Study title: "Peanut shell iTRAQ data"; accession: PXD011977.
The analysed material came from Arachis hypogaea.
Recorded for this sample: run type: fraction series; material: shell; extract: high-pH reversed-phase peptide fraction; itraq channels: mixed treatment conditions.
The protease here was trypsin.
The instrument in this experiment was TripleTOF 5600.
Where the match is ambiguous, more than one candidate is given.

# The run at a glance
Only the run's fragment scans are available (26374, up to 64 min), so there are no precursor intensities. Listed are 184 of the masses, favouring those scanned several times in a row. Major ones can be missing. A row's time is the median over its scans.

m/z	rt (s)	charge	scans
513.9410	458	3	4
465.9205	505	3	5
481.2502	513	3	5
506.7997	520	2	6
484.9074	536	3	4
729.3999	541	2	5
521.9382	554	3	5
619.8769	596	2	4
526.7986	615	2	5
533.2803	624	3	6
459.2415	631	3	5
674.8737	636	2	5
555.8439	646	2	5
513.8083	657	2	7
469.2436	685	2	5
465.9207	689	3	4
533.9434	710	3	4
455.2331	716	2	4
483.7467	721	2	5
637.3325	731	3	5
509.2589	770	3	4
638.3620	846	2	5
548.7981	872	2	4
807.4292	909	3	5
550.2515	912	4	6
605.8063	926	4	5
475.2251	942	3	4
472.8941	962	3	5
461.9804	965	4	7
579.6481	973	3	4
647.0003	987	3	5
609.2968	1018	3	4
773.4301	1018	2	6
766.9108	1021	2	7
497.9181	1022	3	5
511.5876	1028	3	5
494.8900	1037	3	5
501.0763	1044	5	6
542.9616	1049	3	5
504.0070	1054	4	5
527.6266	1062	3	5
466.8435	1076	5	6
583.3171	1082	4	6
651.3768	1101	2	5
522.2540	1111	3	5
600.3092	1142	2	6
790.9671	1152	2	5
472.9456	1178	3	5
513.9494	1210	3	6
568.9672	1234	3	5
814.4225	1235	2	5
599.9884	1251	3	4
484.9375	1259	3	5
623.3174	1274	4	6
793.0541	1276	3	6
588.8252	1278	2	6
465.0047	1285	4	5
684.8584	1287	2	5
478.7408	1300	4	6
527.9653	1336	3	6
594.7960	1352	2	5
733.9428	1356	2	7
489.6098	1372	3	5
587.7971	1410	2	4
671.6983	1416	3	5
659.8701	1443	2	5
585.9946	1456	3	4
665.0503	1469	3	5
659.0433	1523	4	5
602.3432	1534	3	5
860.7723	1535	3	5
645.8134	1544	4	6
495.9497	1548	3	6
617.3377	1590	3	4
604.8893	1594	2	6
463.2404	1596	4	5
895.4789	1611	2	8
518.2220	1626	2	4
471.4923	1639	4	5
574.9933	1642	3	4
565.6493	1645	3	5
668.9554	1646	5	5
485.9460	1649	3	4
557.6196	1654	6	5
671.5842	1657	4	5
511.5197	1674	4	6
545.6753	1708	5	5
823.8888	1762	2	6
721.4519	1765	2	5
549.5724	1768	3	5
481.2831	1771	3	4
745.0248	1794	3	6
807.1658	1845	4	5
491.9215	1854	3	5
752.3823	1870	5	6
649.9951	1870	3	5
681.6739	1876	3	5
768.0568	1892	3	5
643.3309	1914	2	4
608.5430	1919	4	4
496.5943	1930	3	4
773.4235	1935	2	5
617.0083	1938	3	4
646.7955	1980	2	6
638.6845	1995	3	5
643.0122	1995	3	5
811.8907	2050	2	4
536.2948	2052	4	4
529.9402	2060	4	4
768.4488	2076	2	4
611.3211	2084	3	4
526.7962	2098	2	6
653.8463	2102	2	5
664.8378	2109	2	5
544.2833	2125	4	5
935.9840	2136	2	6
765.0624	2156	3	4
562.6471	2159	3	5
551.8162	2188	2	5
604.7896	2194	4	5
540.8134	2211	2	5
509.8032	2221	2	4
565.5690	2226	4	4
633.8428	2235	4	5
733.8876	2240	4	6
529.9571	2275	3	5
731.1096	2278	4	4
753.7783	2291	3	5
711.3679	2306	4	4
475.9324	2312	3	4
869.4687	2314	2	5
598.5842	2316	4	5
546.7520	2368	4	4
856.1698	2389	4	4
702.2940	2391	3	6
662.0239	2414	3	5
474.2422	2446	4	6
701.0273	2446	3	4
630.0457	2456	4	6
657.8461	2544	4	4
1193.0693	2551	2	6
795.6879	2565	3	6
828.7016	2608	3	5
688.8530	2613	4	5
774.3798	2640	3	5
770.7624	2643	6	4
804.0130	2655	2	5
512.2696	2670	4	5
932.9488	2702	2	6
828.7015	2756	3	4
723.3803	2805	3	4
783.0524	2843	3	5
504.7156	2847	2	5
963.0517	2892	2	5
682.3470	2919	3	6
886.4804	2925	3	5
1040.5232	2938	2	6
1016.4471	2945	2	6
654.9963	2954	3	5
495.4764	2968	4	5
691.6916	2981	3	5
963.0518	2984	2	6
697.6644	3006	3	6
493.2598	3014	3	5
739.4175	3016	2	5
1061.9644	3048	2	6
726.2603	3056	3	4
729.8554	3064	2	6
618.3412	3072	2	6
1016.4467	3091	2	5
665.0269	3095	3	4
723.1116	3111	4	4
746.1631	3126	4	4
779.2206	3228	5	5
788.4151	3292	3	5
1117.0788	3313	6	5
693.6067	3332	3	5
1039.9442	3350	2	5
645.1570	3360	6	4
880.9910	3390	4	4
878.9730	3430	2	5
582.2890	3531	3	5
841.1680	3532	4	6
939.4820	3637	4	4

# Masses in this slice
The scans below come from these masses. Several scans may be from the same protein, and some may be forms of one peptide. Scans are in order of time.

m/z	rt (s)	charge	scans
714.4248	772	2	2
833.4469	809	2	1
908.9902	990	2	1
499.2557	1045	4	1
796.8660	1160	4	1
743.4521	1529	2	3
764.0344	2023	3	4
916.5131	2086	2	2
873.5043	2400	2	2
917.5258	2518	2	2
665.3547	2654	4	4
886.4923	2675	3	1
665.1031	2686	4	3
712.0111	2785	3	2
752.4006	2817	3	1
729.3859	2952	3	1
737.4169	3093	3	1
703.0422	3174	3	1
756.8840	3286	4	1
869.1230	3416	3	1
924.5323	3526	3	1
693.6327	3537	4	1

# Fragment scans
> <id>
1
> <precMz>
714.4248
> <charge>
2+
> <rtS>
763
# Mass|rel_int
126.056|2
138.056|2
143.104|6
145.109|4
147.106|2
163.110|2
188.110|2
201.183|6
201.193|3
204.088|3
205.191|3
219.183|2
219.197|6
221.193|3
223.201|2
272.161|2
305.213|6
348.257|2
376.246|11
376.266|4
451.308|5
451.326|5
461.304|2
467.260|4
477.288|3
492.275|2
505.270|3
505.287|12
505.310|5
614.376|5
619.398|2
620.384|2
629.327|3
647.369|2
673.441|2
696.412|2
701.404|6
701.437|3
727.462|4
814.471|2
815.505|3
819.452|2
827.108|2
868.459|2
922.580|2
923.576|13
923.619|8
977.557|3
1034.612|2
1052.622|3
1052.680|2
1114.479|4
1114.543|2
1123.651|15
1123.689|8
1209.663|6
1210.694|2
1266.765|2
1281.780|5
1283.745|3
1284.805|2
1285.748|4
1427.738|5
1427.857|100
Marked peaks: 348.257: a1, 376.246: b1, 451.308: y1, 477.288: a2, 505.287: b2, 614.376: y2, 701.404: b4, 727.462: y3, 923.576: y5, 977.557: b6, 1034.612: y6-H2O, 1052.622: y6, 1427.857: prec
Proposed peptide: (itraq8)-AEPVIYK(itraq8)
Probability: 95%
Source protein: Thioredoxin-like protein Clot (Ahy_A07g036163, A0A444Y1T0)

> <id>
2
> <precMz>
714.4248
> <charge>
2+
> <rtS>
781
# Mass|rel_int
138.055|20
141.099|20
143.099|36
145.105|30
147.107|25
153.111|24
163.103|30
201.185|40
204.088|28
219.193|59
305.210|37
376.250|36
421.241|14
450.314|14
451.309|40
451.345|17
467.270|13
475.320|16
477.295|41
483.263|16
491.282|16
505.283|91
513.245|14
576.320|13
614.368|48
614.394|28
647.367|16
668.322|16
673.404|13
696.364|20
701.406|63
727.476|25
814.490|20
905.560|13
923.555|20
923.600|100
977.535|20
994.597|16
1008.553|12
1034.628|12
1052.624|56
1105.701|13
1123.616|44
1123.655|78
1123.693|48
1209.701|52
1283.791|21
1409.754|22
The same precursor as scan 1 and at about the same time. Shared peaks include that scan's b1, b2, b4, b6, y1, y2, y3 and y6.
Marked peaks: 305.210: cleaved tag, 376.250: b1, 451.309: y1, 477.295: a2, 505.283: b2, 614.368: y2, 701.406: b4, 727.476: y3, 814.490: b5, 923.600: y5, 977.535: b6, 1034.628: y6-H2O, 1052.624: y6
Proposed peptide: (itraq8)-AEPVIYK(itraq8)
Probability: 85%
Other contenders: something unlisted (15%)
Source protein: Thioredoxin-like protein Clot (Ahy_A07g036163, A0A444Y1T0)

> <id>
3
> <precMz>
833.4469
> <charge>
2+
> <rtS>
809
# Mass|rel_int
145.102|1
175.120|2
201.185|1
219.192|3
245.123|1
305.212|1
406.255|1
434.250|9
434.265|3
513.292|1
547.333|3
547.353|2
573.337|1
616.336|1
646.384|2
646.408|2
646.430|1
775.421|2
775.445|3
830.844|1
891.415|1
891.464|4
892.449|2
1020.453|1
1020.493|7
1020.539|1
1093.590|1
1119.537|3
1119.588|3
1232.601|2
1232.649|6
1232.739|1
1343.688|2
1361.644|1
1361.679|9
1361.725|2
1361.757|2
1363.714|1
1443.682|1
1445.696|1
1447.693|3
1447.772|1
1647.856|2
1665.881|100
Marked peaks: 175.120: y1, 245.123: y2-NH3, 305.212: cleaved tag, 406.255: a1, 434.250: b1, 547.333: b2, 573.337: y5, 646.408: b3, 775.445: b4, 891.464: y9, 1020.493: y10, 1232.649: y12
Proposed peptide: (itraq8)-ELVEGSSSPTLSR
Probability: 99%
Source protein: ALOG domain-containing protein (Ahy_B08g093337, A0A444Y5U6)

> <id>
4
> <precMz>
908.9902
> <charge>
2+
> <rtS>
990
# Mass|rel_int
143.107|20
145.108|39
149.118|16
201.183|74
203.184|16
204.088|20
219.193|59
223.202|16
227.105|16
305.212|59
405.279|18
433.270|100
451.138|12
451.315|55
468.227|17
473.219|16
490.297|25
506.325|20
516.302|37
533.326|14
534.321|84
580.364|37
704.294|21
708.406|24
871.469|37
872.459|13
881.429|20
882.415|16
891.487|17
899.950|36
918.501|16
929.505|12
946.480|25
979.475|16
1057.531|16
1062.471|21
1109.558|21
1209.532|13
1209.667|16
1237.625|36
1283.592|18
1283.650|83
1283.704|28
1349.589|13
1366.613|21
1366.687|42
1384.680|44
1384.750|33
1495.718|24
Marked peaks: 305.212: cleaved tag, 405.279: a1, 433.270: b1, 451.315: y1, 506.325: a2, 516.302: b2-H2O, 534.321: b2, 580.364: y2, 708.406: y3, 871.469: y4, 946.480: b5, 1109.558: b6, 1237.625: b7, 1283.650: y7, 1366.687: y8-H2O, 1384.680: y8
Proposed peptide: (itraq8)-QTPEWYQEK(itraq8)
Probability: 98%
Source protein: monodehydroascorbate reductase (NADH) (Ahy_B03g064228, A0A444ZZ66)

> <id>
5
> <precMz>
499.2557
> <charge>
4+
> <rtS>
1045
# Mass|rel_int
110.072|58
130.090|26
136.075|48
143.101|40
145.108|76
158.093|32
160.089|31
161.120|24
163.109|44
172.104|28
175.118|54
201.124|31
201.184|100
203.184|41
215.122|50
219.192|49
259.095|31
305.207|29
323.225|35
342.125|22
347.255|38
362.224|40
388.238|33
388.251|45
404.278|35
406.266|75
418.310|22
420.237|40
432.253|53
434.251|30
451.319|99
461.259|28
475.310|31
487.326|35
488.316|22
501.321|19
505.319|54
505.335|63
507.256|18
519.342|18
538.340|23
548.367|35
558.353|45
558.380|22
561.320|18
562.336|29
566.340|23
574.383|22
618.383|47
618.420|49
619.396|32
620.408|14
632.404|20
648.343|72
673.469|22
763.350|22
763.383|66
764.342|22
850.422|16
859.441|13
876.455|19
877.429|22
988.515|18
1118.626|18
Marked peaks: nothing assigned
Proposed peptide: no peptide assigned

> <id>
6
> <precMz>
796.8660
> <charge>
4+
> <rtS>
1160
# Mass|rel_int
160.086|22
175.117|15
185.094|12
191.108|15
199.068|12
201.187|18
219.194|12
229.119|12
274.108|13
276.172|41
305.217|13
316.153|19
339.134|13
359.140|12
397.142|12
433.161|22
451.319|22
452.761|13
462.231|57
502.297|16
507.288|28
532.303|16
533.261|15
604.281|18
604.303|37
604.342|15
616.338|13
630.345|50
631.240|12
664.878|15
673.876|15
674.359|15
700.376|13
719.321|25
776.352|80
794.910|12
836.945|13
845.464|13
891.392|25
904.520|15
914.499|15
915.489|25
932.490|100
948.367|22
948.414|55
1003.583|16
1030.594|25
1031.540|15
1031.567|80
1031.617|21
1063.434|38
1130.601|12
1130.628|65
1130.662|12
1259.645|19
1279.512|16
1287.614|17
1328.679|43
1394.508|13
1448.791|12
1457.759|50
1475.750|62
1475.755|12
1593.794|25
Marked peaks: 175.117: y1, 229.119: internal-VE, 276.172: y2, 462.231: y4, 507.288: b7-H2O++, 533.261: y5, 604.303: y6, 630.345: b9++, 631.240: y13-NH3++, 673.876: b10++, 719.321: y7, 776.352: y8, 836.945: b13-NH3++, 845.464: b5, 891.392: y9, 914.499: b6-H2O, 915.489: b6-NH3, 948.414: y10, 1003.583: a7, 1031.567: b7, 1130.662: b8, 1457.759: b11-H2O, 1475.755: b11
Proposed peptide: (itraq8)-RAPSESVVESELTTDDTNGN(deam)GDAAGETR selected as M+1
Probability: 75%
Other contenders: (itraq8)-RAPSESVVESELTTDDTN(deam)GNGDAAGETR selected as M+1 (10%); (itraq8)-RAPSESVVESELTTDDTNGNGDAAGETR selected as M+2 (5%)
A deamidated peptide is hard to tell from a heavier isotope of the unmodified one.
Source protein: Ribonuclease (Ahy_A08g041069, A0A445C1J4)

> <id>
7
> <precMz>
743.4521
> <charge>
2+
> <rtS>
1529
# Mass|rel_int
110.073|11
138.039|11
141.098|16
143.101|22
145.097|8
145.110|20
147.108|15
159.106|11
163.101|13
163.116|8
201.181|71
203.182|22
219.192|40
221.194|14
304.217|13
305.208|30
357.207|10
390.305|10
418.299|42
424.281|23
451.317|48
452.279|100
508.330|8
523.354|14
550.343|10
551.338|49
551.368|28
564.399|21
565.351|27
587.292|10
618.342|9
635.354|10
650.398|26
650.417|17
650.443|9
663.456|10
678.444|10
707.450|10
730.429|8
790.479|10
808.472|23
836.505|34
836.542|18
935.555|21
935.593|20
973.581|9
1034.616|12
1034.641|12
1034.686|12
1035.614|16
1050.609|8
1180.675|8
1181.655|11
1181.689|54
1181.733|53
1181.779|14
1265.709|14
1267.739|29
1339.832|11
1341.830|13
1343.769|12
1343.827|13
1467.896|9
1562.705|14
Marked peaks: 424.281: a1, 451.317: y1, 452.279: b1, 523.354: a2, 565.351: y2, 650.417: b3, 678.444: y3, 707.450: b4, 790.479: b5-H2O, 808.472: b5, 836.505: y5, 935.593: y6, 1034.641: y7, 1035.614: b7
Proposed peptide: (itraq8)-FVVGTLNK(itraq8)
Probability: 99%
Source protein: C2H2-type domain-containing protein (Ahy_A08g039428, A0A445BWA0)

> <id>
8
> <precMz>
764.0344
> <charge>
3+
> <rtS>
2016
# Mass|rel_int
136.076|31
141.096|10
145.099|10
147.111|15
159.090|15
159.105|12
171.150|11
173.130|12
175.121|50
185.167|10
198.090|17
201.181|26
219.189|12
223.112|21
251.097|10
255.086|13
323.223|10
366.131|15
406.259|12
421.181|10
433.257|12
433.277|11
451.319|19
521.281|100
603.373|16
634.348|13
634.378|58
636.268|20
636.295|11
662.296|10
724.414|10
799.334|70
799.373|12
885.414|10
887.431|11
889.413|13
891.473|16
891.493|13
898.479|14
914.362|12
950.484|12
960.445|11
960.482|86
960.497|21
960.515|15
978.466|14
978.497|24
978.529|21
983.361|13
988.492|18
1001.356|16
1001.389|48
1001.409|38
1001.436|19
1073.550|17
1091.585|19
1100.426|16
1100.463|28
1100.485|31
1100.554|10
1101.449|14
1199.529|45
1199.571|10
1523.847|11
Marked peaks: 136.076: imm. Y, 175.121: y1, 406.259: b1, 421.181: y3, 521.281: b2, 634.378: b3, 636.268: y5, 799.334: y6, 885.414: y15++, 891.473: b5, 914.362: y7, 960.497: b6-H2O, 978.497: b6, 1001.409: y8, 1091.585: b7, 1100.463: y9, 1199.529: y10
Proposed peptide: (itraq8)-TDIEQSIVVSDYSQMDR
Probability: 99%
Source protein: T-complex protein 1 subunit delta (Ahy_A03g010763, A0A445DNF3)

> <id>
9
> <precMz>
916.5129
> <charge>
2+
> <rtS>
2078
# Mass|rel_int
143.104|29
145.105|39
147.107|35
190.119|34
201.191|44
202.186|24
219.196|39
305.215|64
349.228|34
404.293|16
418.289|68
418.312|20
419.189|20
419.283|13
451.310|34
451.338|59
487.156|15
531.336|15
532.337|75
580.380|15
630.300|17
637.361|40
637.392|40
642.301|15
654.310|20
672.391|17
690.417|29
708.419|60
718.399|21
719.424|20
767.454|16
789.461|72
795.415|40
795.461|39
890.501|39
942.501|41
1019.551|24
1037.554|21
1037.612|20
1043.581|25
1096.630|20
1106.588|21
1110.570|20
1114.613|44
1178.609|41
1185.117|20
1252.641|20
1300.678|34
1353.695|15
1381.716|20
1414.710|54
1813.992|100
Marked peaks: 418.289: b1, 451.310: y1, 532.337: b2, 637.392: y3, 690.417: a3, 708.419: y4, 789.461: b4, 795.461: y5, 890.501: b5, 942.501: y6, 1019.551: b6-H2O, 1037.554: b6, 1043.581: y7, 1106.588: b7-H2O, 1114.613: y8, 1178.609: b8-NH3, 1252.641: b9, 1300.678: y9, 1381.716: b10, 1414.710: y10
Proposed peptide: (itraq8)-LNWATFSAGEK(itraq8)
Probability: 99%
Source protein: RRM domain-containing protein (Ahy_B04g069425, A0A444ZCM0)

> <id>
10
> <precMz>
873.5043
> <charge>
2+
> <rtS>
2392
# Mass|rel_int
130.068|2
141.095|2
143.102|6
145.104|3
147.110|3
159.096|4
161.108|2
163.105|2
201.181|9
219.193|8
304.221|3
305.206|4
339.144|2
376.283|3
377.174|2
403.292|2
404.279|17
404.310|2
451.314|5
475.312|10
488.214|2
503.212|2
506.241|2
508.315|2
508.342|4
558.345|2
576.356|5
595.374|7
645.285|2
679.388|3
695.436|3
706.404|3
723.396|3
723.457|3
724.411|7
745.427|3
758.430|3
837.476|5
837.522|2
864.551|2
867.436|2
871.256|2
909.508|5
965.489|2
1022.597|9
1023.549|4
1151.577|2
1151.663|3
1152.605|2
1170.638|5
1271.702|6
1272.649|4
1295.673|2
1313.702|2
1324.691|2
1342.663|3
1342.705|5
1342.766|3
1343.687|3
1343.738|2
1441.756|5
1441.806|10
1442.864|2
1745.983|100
Marked peaks: 376.283: a1, 404.279: b1, 451.314: y1, 475.312: b2, 508.342: y2, 558.345: b3-H2O, 576.356: b3, 595.374: y3, 706.404: y4-H2O, 724.411: y4, 909.508: b5, 1022.597: b6, 1151.663: b7, 1170.638: y7, 1271.702: y8, 1295.673: b9, 1324.691: y9-H2O, 1342.705: y9
Proposed peptide: (itraq8)-VATFWIESGK(itraq8)
Probability: 99%
Source protein: monodehydroascorbate reductase (NADH) (Ahy_B03g064228, A0A444ZZ66)

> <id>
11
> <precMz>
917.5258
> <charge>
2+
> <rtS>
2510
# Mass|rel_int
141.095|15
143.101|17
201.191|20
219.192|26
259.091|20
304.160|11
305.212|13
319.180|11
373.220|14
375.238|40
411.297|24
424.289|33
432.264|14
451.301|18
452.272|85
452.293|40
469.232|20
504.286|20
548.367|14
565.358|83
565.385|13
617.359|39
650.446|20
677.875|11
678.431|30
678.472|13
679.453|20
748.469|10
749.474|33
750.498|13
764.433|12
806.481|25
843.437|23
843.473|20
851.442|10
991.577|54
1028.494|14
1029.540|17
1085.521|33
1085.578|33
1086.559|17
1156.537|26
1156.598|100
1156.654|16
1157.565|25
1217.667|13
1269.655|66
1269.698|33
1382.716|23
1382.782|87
Marked peaks: 305.212: cleaved tag, 375.238: y3, 424.289: a1, 452.272: b1, 469.232: internal-PEIE, 504.286: y4, 565.358: b2, 617.359: y5, 650.446: a3, 749.474: b4, 843.473: y7, 991.577: b8, 1085.578: y11, 1156.598: y12, 1217.667: b10, 1269.698: y13, 1382.782: y14
Proposed peptide: (itraq8)-FLIAGGGAPEIELSR
Probability: 98%
Source protein: T-complex protein 1 subunit delta (Ahy_A03g010763, A0A445DNF3)

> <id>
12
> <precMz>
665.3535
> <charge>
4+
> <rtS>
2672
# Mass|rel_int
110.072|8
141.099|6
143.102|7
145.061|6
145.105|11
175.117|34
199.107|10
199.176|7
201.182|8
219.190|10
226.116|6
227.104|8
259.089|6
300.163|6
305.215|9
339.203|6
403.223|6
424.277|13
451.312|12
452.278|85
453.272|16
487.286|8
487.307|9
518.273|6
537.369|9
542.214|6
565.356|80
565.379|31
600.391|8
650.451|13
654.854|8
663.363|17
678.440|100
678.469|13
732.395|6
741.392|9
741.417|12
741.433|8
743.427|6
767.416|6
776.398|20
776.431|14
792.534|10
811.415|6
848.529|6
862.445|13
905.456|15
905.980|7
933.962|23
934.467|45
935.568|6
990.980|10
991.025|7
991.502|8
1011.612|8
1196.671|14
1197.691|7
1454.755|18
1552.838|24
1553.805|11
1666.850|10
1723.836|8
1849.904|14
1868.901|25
Marked peaks: 145.061: internal-GS, 175.117: y1, 226.116: internal-PQ, 259.089: internal-EE, 339.203: internal-PQL, 403.223: y3, 424.277: a1, 452.278: b1, 537.369: a2, 565.356: b2, 650.451: a3, 654.854: y11-NH3++, 663.363: y11++, 678.440: b3, 741.433: y6, 767.416: y13-H2O++, 776.398: y13++, 905.456: y16++, 933.962: y17++, 934.467: y17++ M+1, 935.568: b6, 1196.671: y10, 1454.755: y12, 1849.904: y17-NH3
Proposed peptide: (itraq8)-FILIGSGNPEEGELRPQLLDR selected as M+1
Probability: 85%
Other contenders: something unlisted (15%)
Source protein: Mg-protoporphyrin IX chelatase (Ahy_A03g011472, A0A445DQT9)

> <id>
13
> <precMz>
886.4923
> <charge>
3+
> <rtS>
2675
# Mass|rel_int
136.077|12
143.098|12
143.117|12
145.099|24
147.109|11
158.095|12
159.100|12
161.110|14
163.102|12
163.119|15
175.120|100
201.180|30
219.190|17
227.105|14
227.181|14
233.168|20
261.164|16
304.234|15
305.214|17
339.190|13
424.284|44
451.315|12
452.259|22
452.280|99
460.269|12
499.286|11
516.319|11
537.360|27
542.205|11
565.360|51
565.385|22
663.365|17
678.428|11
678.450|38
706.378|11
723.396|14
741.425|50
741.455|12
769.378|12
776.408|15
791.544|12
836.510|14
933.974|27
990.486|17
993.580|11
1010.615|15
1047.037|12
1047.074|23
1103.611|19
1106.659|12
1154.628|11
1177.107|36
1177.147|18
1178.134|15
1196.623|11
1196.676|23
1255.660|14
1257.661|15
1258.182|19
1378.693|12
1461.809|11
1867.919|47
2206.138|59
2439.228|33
Marked peaks: 158.095: y1-NH3, 175.120: y1, 227.105: internal-PE, 305.214: cleaved tag, 424.284: a1, 452.280: b1, 499.286: y4-NH3, 516.319: y4, 537.360: a2, 565.360: b2, 663.365: y11++, 678.450: b3, 741.425: y6, 776.408: y13++, 791.544: b4, 933.974: y17++, 993.580: y8-NH3, 1010.615: y8, 1047.037: y19++, 1103.611: y20++, 1106.659: b8, 1196.676: y10, 1461.809: b11
Proposed peptide: (itraq8)-FILIGSGNPEEGELRPQLLDR
Probability: 99%
Source protein: Mg-protoporphyrin IX chelatase (Ahy_A03g011472, A0A445DQT9)

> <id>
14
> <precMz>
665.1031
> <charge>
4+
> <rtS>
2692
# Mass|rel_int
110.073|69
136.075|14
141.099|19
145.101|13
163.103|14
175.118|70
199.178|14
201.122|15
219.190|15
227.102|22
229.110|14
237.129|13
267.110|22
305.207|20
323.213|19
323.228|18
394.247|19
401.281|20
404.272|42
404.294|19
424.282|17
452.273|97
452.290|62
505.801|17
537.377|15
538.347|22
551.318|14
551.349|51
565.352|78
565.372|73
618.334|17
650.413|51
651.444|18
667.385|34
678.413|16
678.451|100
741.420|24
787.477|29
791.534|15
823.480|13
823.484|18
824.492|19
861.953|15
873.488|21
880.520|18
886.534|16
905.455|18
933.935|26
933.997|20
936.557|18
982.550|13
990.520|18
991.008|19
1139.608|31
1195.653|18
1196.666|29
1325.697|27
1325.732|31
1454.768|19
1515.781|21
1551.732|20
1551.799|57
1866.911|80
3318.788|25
Same neutral mass as scan 13, at another charge and at about the same time. Recurring here: that scan's b1, b2, b3, b4, y1, y6 and y10.
Marked peaks: 175.118: y1, 424.282: a1, 452.273: b1, 505.801: y8++, 537.377: a2, 565.372: b2, 678.451: b3, 741.420: y6, 791.534: b4, 861.953: y15++, 905.455: y16++, 990.520: y18++, 1196.666: y10, 1325.732: y11, 1454.768: y12, 1551.799: y13, 1866.911: y17
Proposed peptide: (itraq8)-FILIGSGNPEEGELRPQLLDR
Probability: 99%
Source protein: Mg-protoporphyrin IX chelatase (Ahy_A03g011472, A0A445DQT9)

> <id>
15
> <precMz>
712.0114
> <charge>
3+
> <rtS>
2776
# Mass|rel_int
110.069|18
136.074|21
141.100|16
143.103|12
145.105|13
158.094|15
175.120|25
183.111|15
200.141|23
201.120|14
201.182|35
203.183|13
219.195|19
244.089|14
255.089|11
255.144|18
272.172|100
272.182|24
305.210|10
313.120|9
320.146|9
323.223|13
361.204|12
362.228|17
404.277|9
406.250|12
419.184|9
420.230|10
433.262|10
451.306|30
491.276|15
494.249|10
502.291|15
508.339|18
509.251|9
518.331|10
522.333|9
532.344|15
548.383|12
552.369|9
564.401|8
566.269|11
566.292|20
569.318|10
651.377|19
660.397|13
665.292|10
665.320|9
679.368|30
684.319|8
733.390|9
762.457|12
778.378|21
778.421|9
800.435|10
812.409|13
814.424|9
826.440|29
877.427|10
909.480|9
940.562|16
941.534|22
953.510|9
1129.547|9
Marked peaks: 158.094: y1-NH3, 175.120: y1, 255.144: y2-NH3, 272.172: y2, 305.210: cleaved tag, 362.228: b1, 494.249: y8-H2O++, 502.291: b3-CH4SO, 566.292: b3, 651.377: a4, 665.320: y5, 679.368: b4, 778.378: y6, 826.440: b5, 909.480: b6-H2O, 1129.547: b8
Proposed peptide: (itraq8)-GM(ox)GLFTSDQVLFMDPR
Probability: 98%
Source protein: Peroxidase (Ahy_B05g079661, A0A444ZAI4)

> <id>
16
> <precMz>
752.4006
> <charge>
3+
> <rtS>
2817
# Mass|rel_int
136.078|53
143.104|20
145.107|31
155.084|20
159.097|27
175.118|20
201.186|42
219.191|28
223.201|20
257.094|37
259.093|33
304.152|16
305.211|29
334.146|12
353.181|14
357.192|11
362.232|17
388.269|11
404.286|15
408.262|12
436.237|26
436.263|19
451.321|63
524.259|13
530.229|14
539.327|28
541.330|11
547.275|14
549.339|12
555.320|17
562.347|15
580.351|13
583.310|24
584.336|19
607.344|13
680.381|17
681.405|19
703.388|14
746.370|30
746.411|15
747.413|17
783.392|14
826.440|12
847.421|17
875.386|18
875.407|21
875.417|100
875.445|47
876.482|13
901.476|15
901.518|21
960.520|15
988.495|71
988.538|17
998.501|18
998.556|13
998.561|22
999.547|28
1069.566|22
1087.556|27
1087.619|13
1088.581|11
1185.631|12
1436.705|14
Marked peaks: 436.237: b1, 555.320: a2, 562.347: y2-H2O, 580.351: y2, 583.310: b2, 681.405: y3, 746.370: b3, 746.411: prec-H2O+++, 826.440: y4-H2O, 847.421: a4, 875.417: b4, 901.476: y5, 988.495: b5, 1069.566: y7, 1087.556: b6
Proposed peptide: (itraq8)-MFYEIVVAPGYTEK(itraq8)
Probability: 99%
Source protein: MGS-like domain-containing protein (Ahy_B10g106236, A0A444XA98)

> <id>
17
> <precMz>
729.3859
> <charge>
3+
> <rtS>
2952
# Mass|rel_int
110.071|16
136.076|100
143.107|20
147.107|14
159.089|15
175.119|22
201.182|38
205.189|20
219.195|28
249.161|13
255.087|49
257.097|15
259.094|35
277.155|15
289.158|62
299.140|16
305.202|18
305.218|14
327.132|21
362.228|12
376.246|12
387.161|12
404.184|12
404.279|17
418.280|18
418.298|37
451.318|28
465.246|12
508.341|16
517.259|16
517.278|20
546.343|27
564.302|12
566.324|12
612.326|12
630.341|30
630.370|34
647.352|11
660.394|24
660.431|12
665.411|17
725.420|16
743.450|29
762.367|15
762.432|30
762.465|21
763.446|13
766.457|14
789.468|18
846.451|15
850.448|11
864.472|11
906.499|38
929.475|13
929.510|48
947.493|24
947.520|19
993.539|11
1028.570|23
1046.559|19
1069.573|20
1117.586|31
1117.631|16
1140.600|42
Marked peaks: 136.076: imm. Y, 175.119: y1, 249.161: internal-YL-CO, 277.155: internal-YL, 289.158: y2, 299.140: internal-YY-CO, 327.132: internal-YY, 387.161: y3-NH3, 404.184: y3, 418.298: b1, 517.278: y4, 660.394: b3, 725.420: y6-H2O, 743.450: y6, 846.451: b5, 906.499: y7, 929.510: b6-H2O, 947.520: b6, 1028.570: b7-H2O, 1046.559: b7, 1069.573: y8, 1117.631: b8, 1140.600: y9
Proposed peptide: (itraq8)-IQNEGTVAYYLLLDNR
Probability: 99%
Source protein: non-specific serine/threonine protein kinase (Ahy_B10g105591, A0A444X8C3)

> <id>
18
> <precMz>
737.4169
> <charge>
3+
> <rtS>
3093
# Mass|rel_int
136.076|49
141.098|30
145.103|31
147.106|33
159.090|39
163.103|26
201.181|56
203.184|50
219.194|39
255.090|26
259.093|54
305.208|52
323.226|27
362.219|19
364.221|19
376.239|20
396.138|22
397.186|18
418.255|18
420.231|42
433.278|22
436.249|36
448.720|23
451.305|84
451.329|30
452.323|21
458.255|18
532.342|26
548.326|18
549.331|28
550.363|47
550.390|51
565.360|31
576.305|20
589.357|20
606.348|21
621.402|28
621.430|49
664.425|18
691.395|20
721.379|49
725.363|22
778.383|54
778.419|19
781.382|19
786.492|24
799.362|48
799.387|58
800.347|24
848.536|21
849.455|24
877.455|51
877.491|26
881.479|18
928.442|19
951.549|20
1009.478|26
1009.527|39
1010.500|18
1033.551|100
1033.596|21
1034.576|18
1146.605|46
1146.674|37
Marked peaks: 376.239: y4++, 436.249: b1, 548.326: y2-NH3, 549.331: b2, 565.360: y2, 589.357: y8++, 606.348: b3, 664.425: y3, 721.379: b4, 778.419: b5, 877.491: b6, 951.549: y6, 1033.551: b8
Proposed peptide: (itraq8)-MLGN(deam)GVVGILAESVNK(itraq8)
Probability: 99%
Source protein: Uncharacterized protein (Ahy_A01g001768, A0A445EPD7)

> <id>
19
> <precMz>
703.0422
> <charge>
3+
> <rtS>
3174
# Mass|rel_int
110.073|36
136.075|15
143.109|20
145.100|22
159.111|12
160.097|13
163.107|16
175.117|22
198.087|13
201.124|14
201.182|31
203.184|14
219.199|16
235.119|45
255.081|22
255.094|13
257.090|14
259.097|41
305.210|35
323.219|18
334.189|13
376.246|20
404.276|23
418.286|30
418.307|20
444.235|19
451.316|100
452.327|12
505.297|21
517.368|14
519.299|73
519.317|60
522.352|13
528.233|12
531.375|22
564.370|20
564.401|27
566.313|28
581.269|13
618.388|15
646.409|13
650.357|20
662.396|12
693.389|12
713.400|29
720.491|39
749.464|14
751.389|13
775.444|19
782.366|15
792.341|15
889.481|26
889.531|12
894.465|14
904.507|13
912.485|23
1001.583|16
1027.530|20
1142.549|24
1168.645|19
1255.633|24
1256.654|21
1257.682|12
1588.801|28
Marked peaks: 110.073: imm. H, 136.075: imm. Y, 175.117: y1, 305.210: cleaved tag, 404.276: b1, 519.299: b2, 650.357: y5, 894.465: y7-H2O, 912.485: y7, 1027.530: y8, 1142.549: y9, 1255.633: y10, 1588.801: y13
Proposed peptide: (itraq8)-VDPHVIDDVYQFVTR
Probability: 99%
Source protein: glycine--tRNA ligase (Ahy_A09g045965, A0A445BNJ6)

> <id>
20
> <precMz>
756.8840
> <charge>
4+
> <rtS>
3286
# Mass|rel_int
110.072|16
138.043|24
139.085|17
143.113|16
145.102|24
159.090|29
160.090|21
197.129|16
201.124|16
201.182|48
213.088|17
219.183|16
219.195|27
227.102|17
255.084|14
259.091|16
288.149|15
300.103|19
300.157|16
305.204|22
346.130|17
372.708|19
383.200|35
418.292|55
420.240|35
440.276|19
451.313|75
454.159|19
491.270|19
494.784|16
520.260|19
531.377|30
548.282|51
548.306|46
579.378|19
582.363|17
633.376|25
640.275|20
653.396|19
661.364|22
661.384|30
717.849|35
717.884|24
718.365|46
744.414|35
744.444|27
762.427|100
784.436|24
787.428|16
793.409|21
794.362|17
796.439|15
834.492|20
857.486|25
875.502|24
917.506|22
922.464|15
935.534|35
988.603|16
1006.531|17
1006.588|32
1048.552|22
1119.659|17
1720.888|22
Marked peaks: 110.072: imm. H, 300.157: internal-LGE, 420.240: b1, 451.313: y1, 491.270: b2, 548.306: b3, 582.363: y2, 653.396: y3, 661.384: b4, 744.414: b5-H2O, 762.427: b5, 784.436: y4, 875.502: b6, 988.603: b7
Proposed peptide: (itraq8)-DAGITILGEMGLDPGIDHMMAMK(itraq8)
Probability: 99%
Source protein: Uncharacterized protein (Ahy_A01g001768, A0A445EPD7)

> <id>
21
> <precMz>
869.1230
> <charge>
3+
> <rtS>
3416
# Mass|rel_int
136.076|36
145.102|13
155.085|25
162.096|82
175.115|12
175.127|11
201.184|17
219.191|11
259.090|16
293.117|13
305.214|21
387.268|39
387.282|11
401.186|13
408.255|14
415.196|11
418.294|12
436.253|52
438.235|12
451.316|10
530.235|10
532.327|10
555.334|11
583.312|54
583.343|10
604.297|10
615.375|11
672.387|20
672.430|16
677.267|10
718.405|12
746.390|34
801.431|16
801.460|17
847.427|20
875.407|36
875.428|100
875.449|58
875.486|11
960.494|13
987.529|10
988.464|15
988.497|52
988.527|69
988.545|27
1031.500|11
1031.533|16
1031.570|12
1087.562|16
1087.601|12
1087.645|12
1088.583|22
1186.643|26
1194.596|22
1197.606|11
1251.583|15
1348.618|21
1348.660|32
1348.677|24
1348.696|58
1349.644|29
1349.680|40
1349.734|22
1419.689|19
Marked peaks: 136.076: imm. Y, 305.214: cleaved tag, 387.268: y3, 408.255: a1, 436.253: b1, 555.334: a2, 583.312: b2, 615.375: y5, 746.390: b3, 801.460: y7, 847.427: a4, 875.428: b4, 988.497: b5, 1031.533: y9, 1087.562: b6, 1186.643: b7, 1194.596: y10, 1348.677: y12, 1419.689: y13
Proposed peptide: (itraq8)-MFYEIVVAPGYTEEGLDVLR
Probability: 99%
Source protein: a variant or close relative of MGS-like domain-containing protein (Ahy_B10g106236, A0A444XA98)

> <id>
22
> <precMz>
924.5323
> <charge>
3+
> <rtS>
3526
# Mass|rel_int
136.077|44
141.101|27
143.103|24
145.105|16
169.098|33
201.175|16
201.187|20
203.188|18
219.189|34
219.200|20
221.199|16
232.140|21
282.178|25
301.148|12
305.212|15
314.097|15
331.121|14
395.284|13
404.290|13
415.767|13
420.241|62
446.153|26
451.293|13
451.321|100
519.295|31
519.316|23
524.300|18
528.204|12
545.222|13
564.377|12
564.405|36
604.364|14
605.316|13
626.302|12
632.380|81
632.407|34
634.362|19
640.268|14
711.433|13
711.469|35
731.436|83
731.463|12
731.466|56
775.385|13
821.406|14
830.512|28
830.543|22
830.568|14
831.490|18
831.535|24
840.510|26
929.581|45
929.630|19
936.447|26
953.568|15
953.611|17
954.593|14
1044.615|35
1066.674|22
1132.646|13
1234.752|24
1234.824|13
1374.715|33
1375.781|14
Marked peaks: 136.077: imm. Y, 282.178: internal-PAL, 305.212: cleaved tag, 420.241: b1, 446.153: internal-DSQD, 451.321: y1, 519.316: b2, 564.405: y2, 632.380: b3, 711.469: y3, 731.463: b4, 830.543: b5, 840.510: y4, 929.581: b6, 953.611: y5, 1044.615: b7, 1066.674: y6, 1234.752: y8, 1374.715: b10
Proposed peptide: (itraq8)-DVLVVVDSQDYPALLEFLK(itraq8)
Probability: 99%
Source protein: MGS-like domain-containing protein (Ahy_B10g106236, A0A444XA98)

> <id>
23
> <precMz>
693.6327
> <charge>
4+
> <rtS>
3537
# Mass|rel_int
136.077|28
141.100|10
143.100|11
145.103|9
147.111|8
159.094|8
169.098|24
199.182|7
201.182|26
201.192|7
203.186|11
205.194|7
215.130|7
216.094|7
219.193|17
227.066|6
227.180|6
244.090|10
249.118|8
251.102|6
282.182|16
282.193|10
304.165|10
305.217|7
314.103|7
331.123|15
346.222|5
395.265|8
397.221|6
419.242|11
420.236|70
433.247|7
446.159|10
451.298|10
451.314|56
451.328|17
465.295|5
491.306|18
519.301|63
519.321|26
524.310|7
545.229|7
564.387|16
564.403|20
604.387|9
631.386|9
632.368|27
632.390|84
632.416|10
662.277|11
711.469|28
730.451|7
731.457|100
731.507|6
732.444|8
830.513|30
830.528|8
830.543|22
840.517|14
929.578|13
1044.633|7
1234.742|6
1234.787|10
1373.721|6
The same neutral mass as scan 22, in a different charge state and at about the same time. Recurring here: that scan's b3, b4, b5, b7, y1, y2, y3 and y4.
Marked peaks: 136.077: imm. Y, 141.100: internal-PA-CO, 169.098: internal-PA, 244.090: internal-QD, 282.182: internal-PAL, 331.123: internal-DSQ, 395.265: internal-PALL, 420.236: b1, 451.314: y1, 491.306: a2, 519.301: b2, 524.310: internal-PALLE, 564.403: y2, 604.387: a3, 632.390: b3, 711.469: y3, 731.457: b4, 830.528: b5, 840.517: y4, 1044.633: b7, 1234.787: y8
Proposed peptide: (itraq8)-DVLVVVDSQDYPALLEFLK(itraq8)
Probability: 99%
Source protein: MGS-like domain-containing protein (Ahy_B10g106236, A0A444XA98)

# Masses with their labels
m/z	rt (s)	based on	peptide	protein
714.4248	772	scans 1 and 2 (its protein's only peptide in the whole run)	(itraq8)-AEPVIYK(itraq8)	Thioredoxin-like protein Clot (A0A444Y1T0) (rests on one peptide)
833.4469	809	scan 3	(itraq8)-ELVEGSSSPTLSR	ALOG domain-containing protein (A0A444Y5U6)
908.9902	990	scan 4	(itraq8)-QTPEWYQEK(itraq8)	monodehydroascorbate reductase (NADH) (A0A444ZZ66)
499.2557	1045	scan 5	unlabelled	-
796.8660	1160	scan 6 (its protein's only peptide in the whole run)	(itraq8)-RAPSESVVESELTTDDTNGN(deam)GDAAGETR selected as M+1 (uncertain)	Ribonuclease (A0A445C1J4) (rests on one peptide)
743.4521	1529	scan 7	(itraq8)-FVVGTLNK(itraq8)	C2H2-type domain-containing protein (A0A445BWA0)
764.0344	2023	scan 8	(itraq8)-TDIEQSIVVSDYSQMDR	T-complex protein 1 subunit delta (A0A445DNF3)
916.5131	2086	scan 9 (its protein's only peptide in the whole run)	(itraq8)-LNWATFSAGEK(itraq8)	RRM domain-containing protein (A0A444ZCM0) (rests on one peptide)
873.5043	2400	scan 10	(itraq8)-VATFWIESGK(itraq8)	monodehydroascorbate reductase (NADH) (A0A444ZZ66)
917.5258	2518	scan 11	(itraq8)-FLIAGGGAPEIELSR	T-complex protein 1 subunit delta (A0A445DNF3)
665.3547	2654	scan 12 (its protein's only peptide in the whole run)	(itraq8)-FILIGSGNPEEGELRPQLLDR selected as M+1	Mg-protoporphyrin IX chelatase (A0A445DQT9) (rests on one peptide)
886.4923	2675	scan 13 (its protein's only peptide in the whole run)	(itraq8)-FILIGSGNPEEGELRPQLLDR	Mg-protoporphyrin IX chelatase (A0A445DQT9) (rests on one peptide)
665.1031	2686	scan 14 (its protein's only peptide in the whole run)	(itraq8)-FILIGSGNPEEGELRPQLLDR	Mg-protoporphyrin IX chelatase (A0A445DQT9) (rests on one peptide)
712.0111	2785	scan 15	(itraq8)-GM(ox)GLFTSDQVLFMDPR	Peroxidase (A0A444ZAI4)
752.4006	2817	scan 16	(itraq8)-MFYEIVVAPGYTEK(itraq8)	MGS-like domain-containing protein (A0A444XA98)
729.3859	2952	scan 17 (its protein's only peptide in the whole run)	(itraq8)-IQNEGTVAYYLLLDNR	non-specific serine/threonine protein kinase (A0A444X8C3) (rests on one peptide)
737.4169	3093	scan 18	(itraq8)-MLGN(deam)GVVGILAESVNK(itraq8)	Uncharacterized protein (A0A445EPD7)
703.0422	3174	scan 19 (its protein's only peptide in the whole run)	(itraq8)-VDPHVIDDVYQFVTR	glycine--tRNA ligase (A0A445BNJ6) (rests on one peptide)
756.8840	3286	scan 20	(itraq8)-DAGITILGEMGLDPGIDHMMAMK(itraq8)	Uncharacterized protein (A0A445EPD7)
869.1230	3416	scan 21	(itraq8)-MFYEIVVAPGYTEEGLDVLR	a variant or close relative of MGS-like domain-containing protein (A0A444XA98)
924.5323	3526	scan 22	(itraq8)-DVLVVVDSQDYPALLEFLK(itraq8)	MGS-like domain-containing protein (A0A444XA98)
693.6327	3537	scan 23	(itraq8)-DVLVVVDSQDYPALLEFLK(itraq8)	MGS-like domain-containing protein (A0A444XA98)

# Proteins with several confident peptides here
- Scans 4 and 10: 2 peptides of monodehydroascorbate reductase (NADH) (Ahy_B03g064228, A0A444ZZ66). These scans cover residues 134-142 and 433-442 of its 497 residues.
- Scans 8 and 11: 2 peptides of T-complex protein 1 subunit delta (Ahy_A03g010763, A0A445DNF3). These scans cover residues 254-270 and 415-429 of its 534 residues.
- Scans 16, 21, 22 and 23: 3 peptides of MGS-like domain-containing protein (Ahy_B10g106236, A0A444XA98) or of its close relatives.
- Scans 18 and 20: 2 peptides of Uncharacterized protein (Ahy_A01g001768, A0A445EPD7). These scans cover residues 64-79 and 766-788 of its 1136 residues.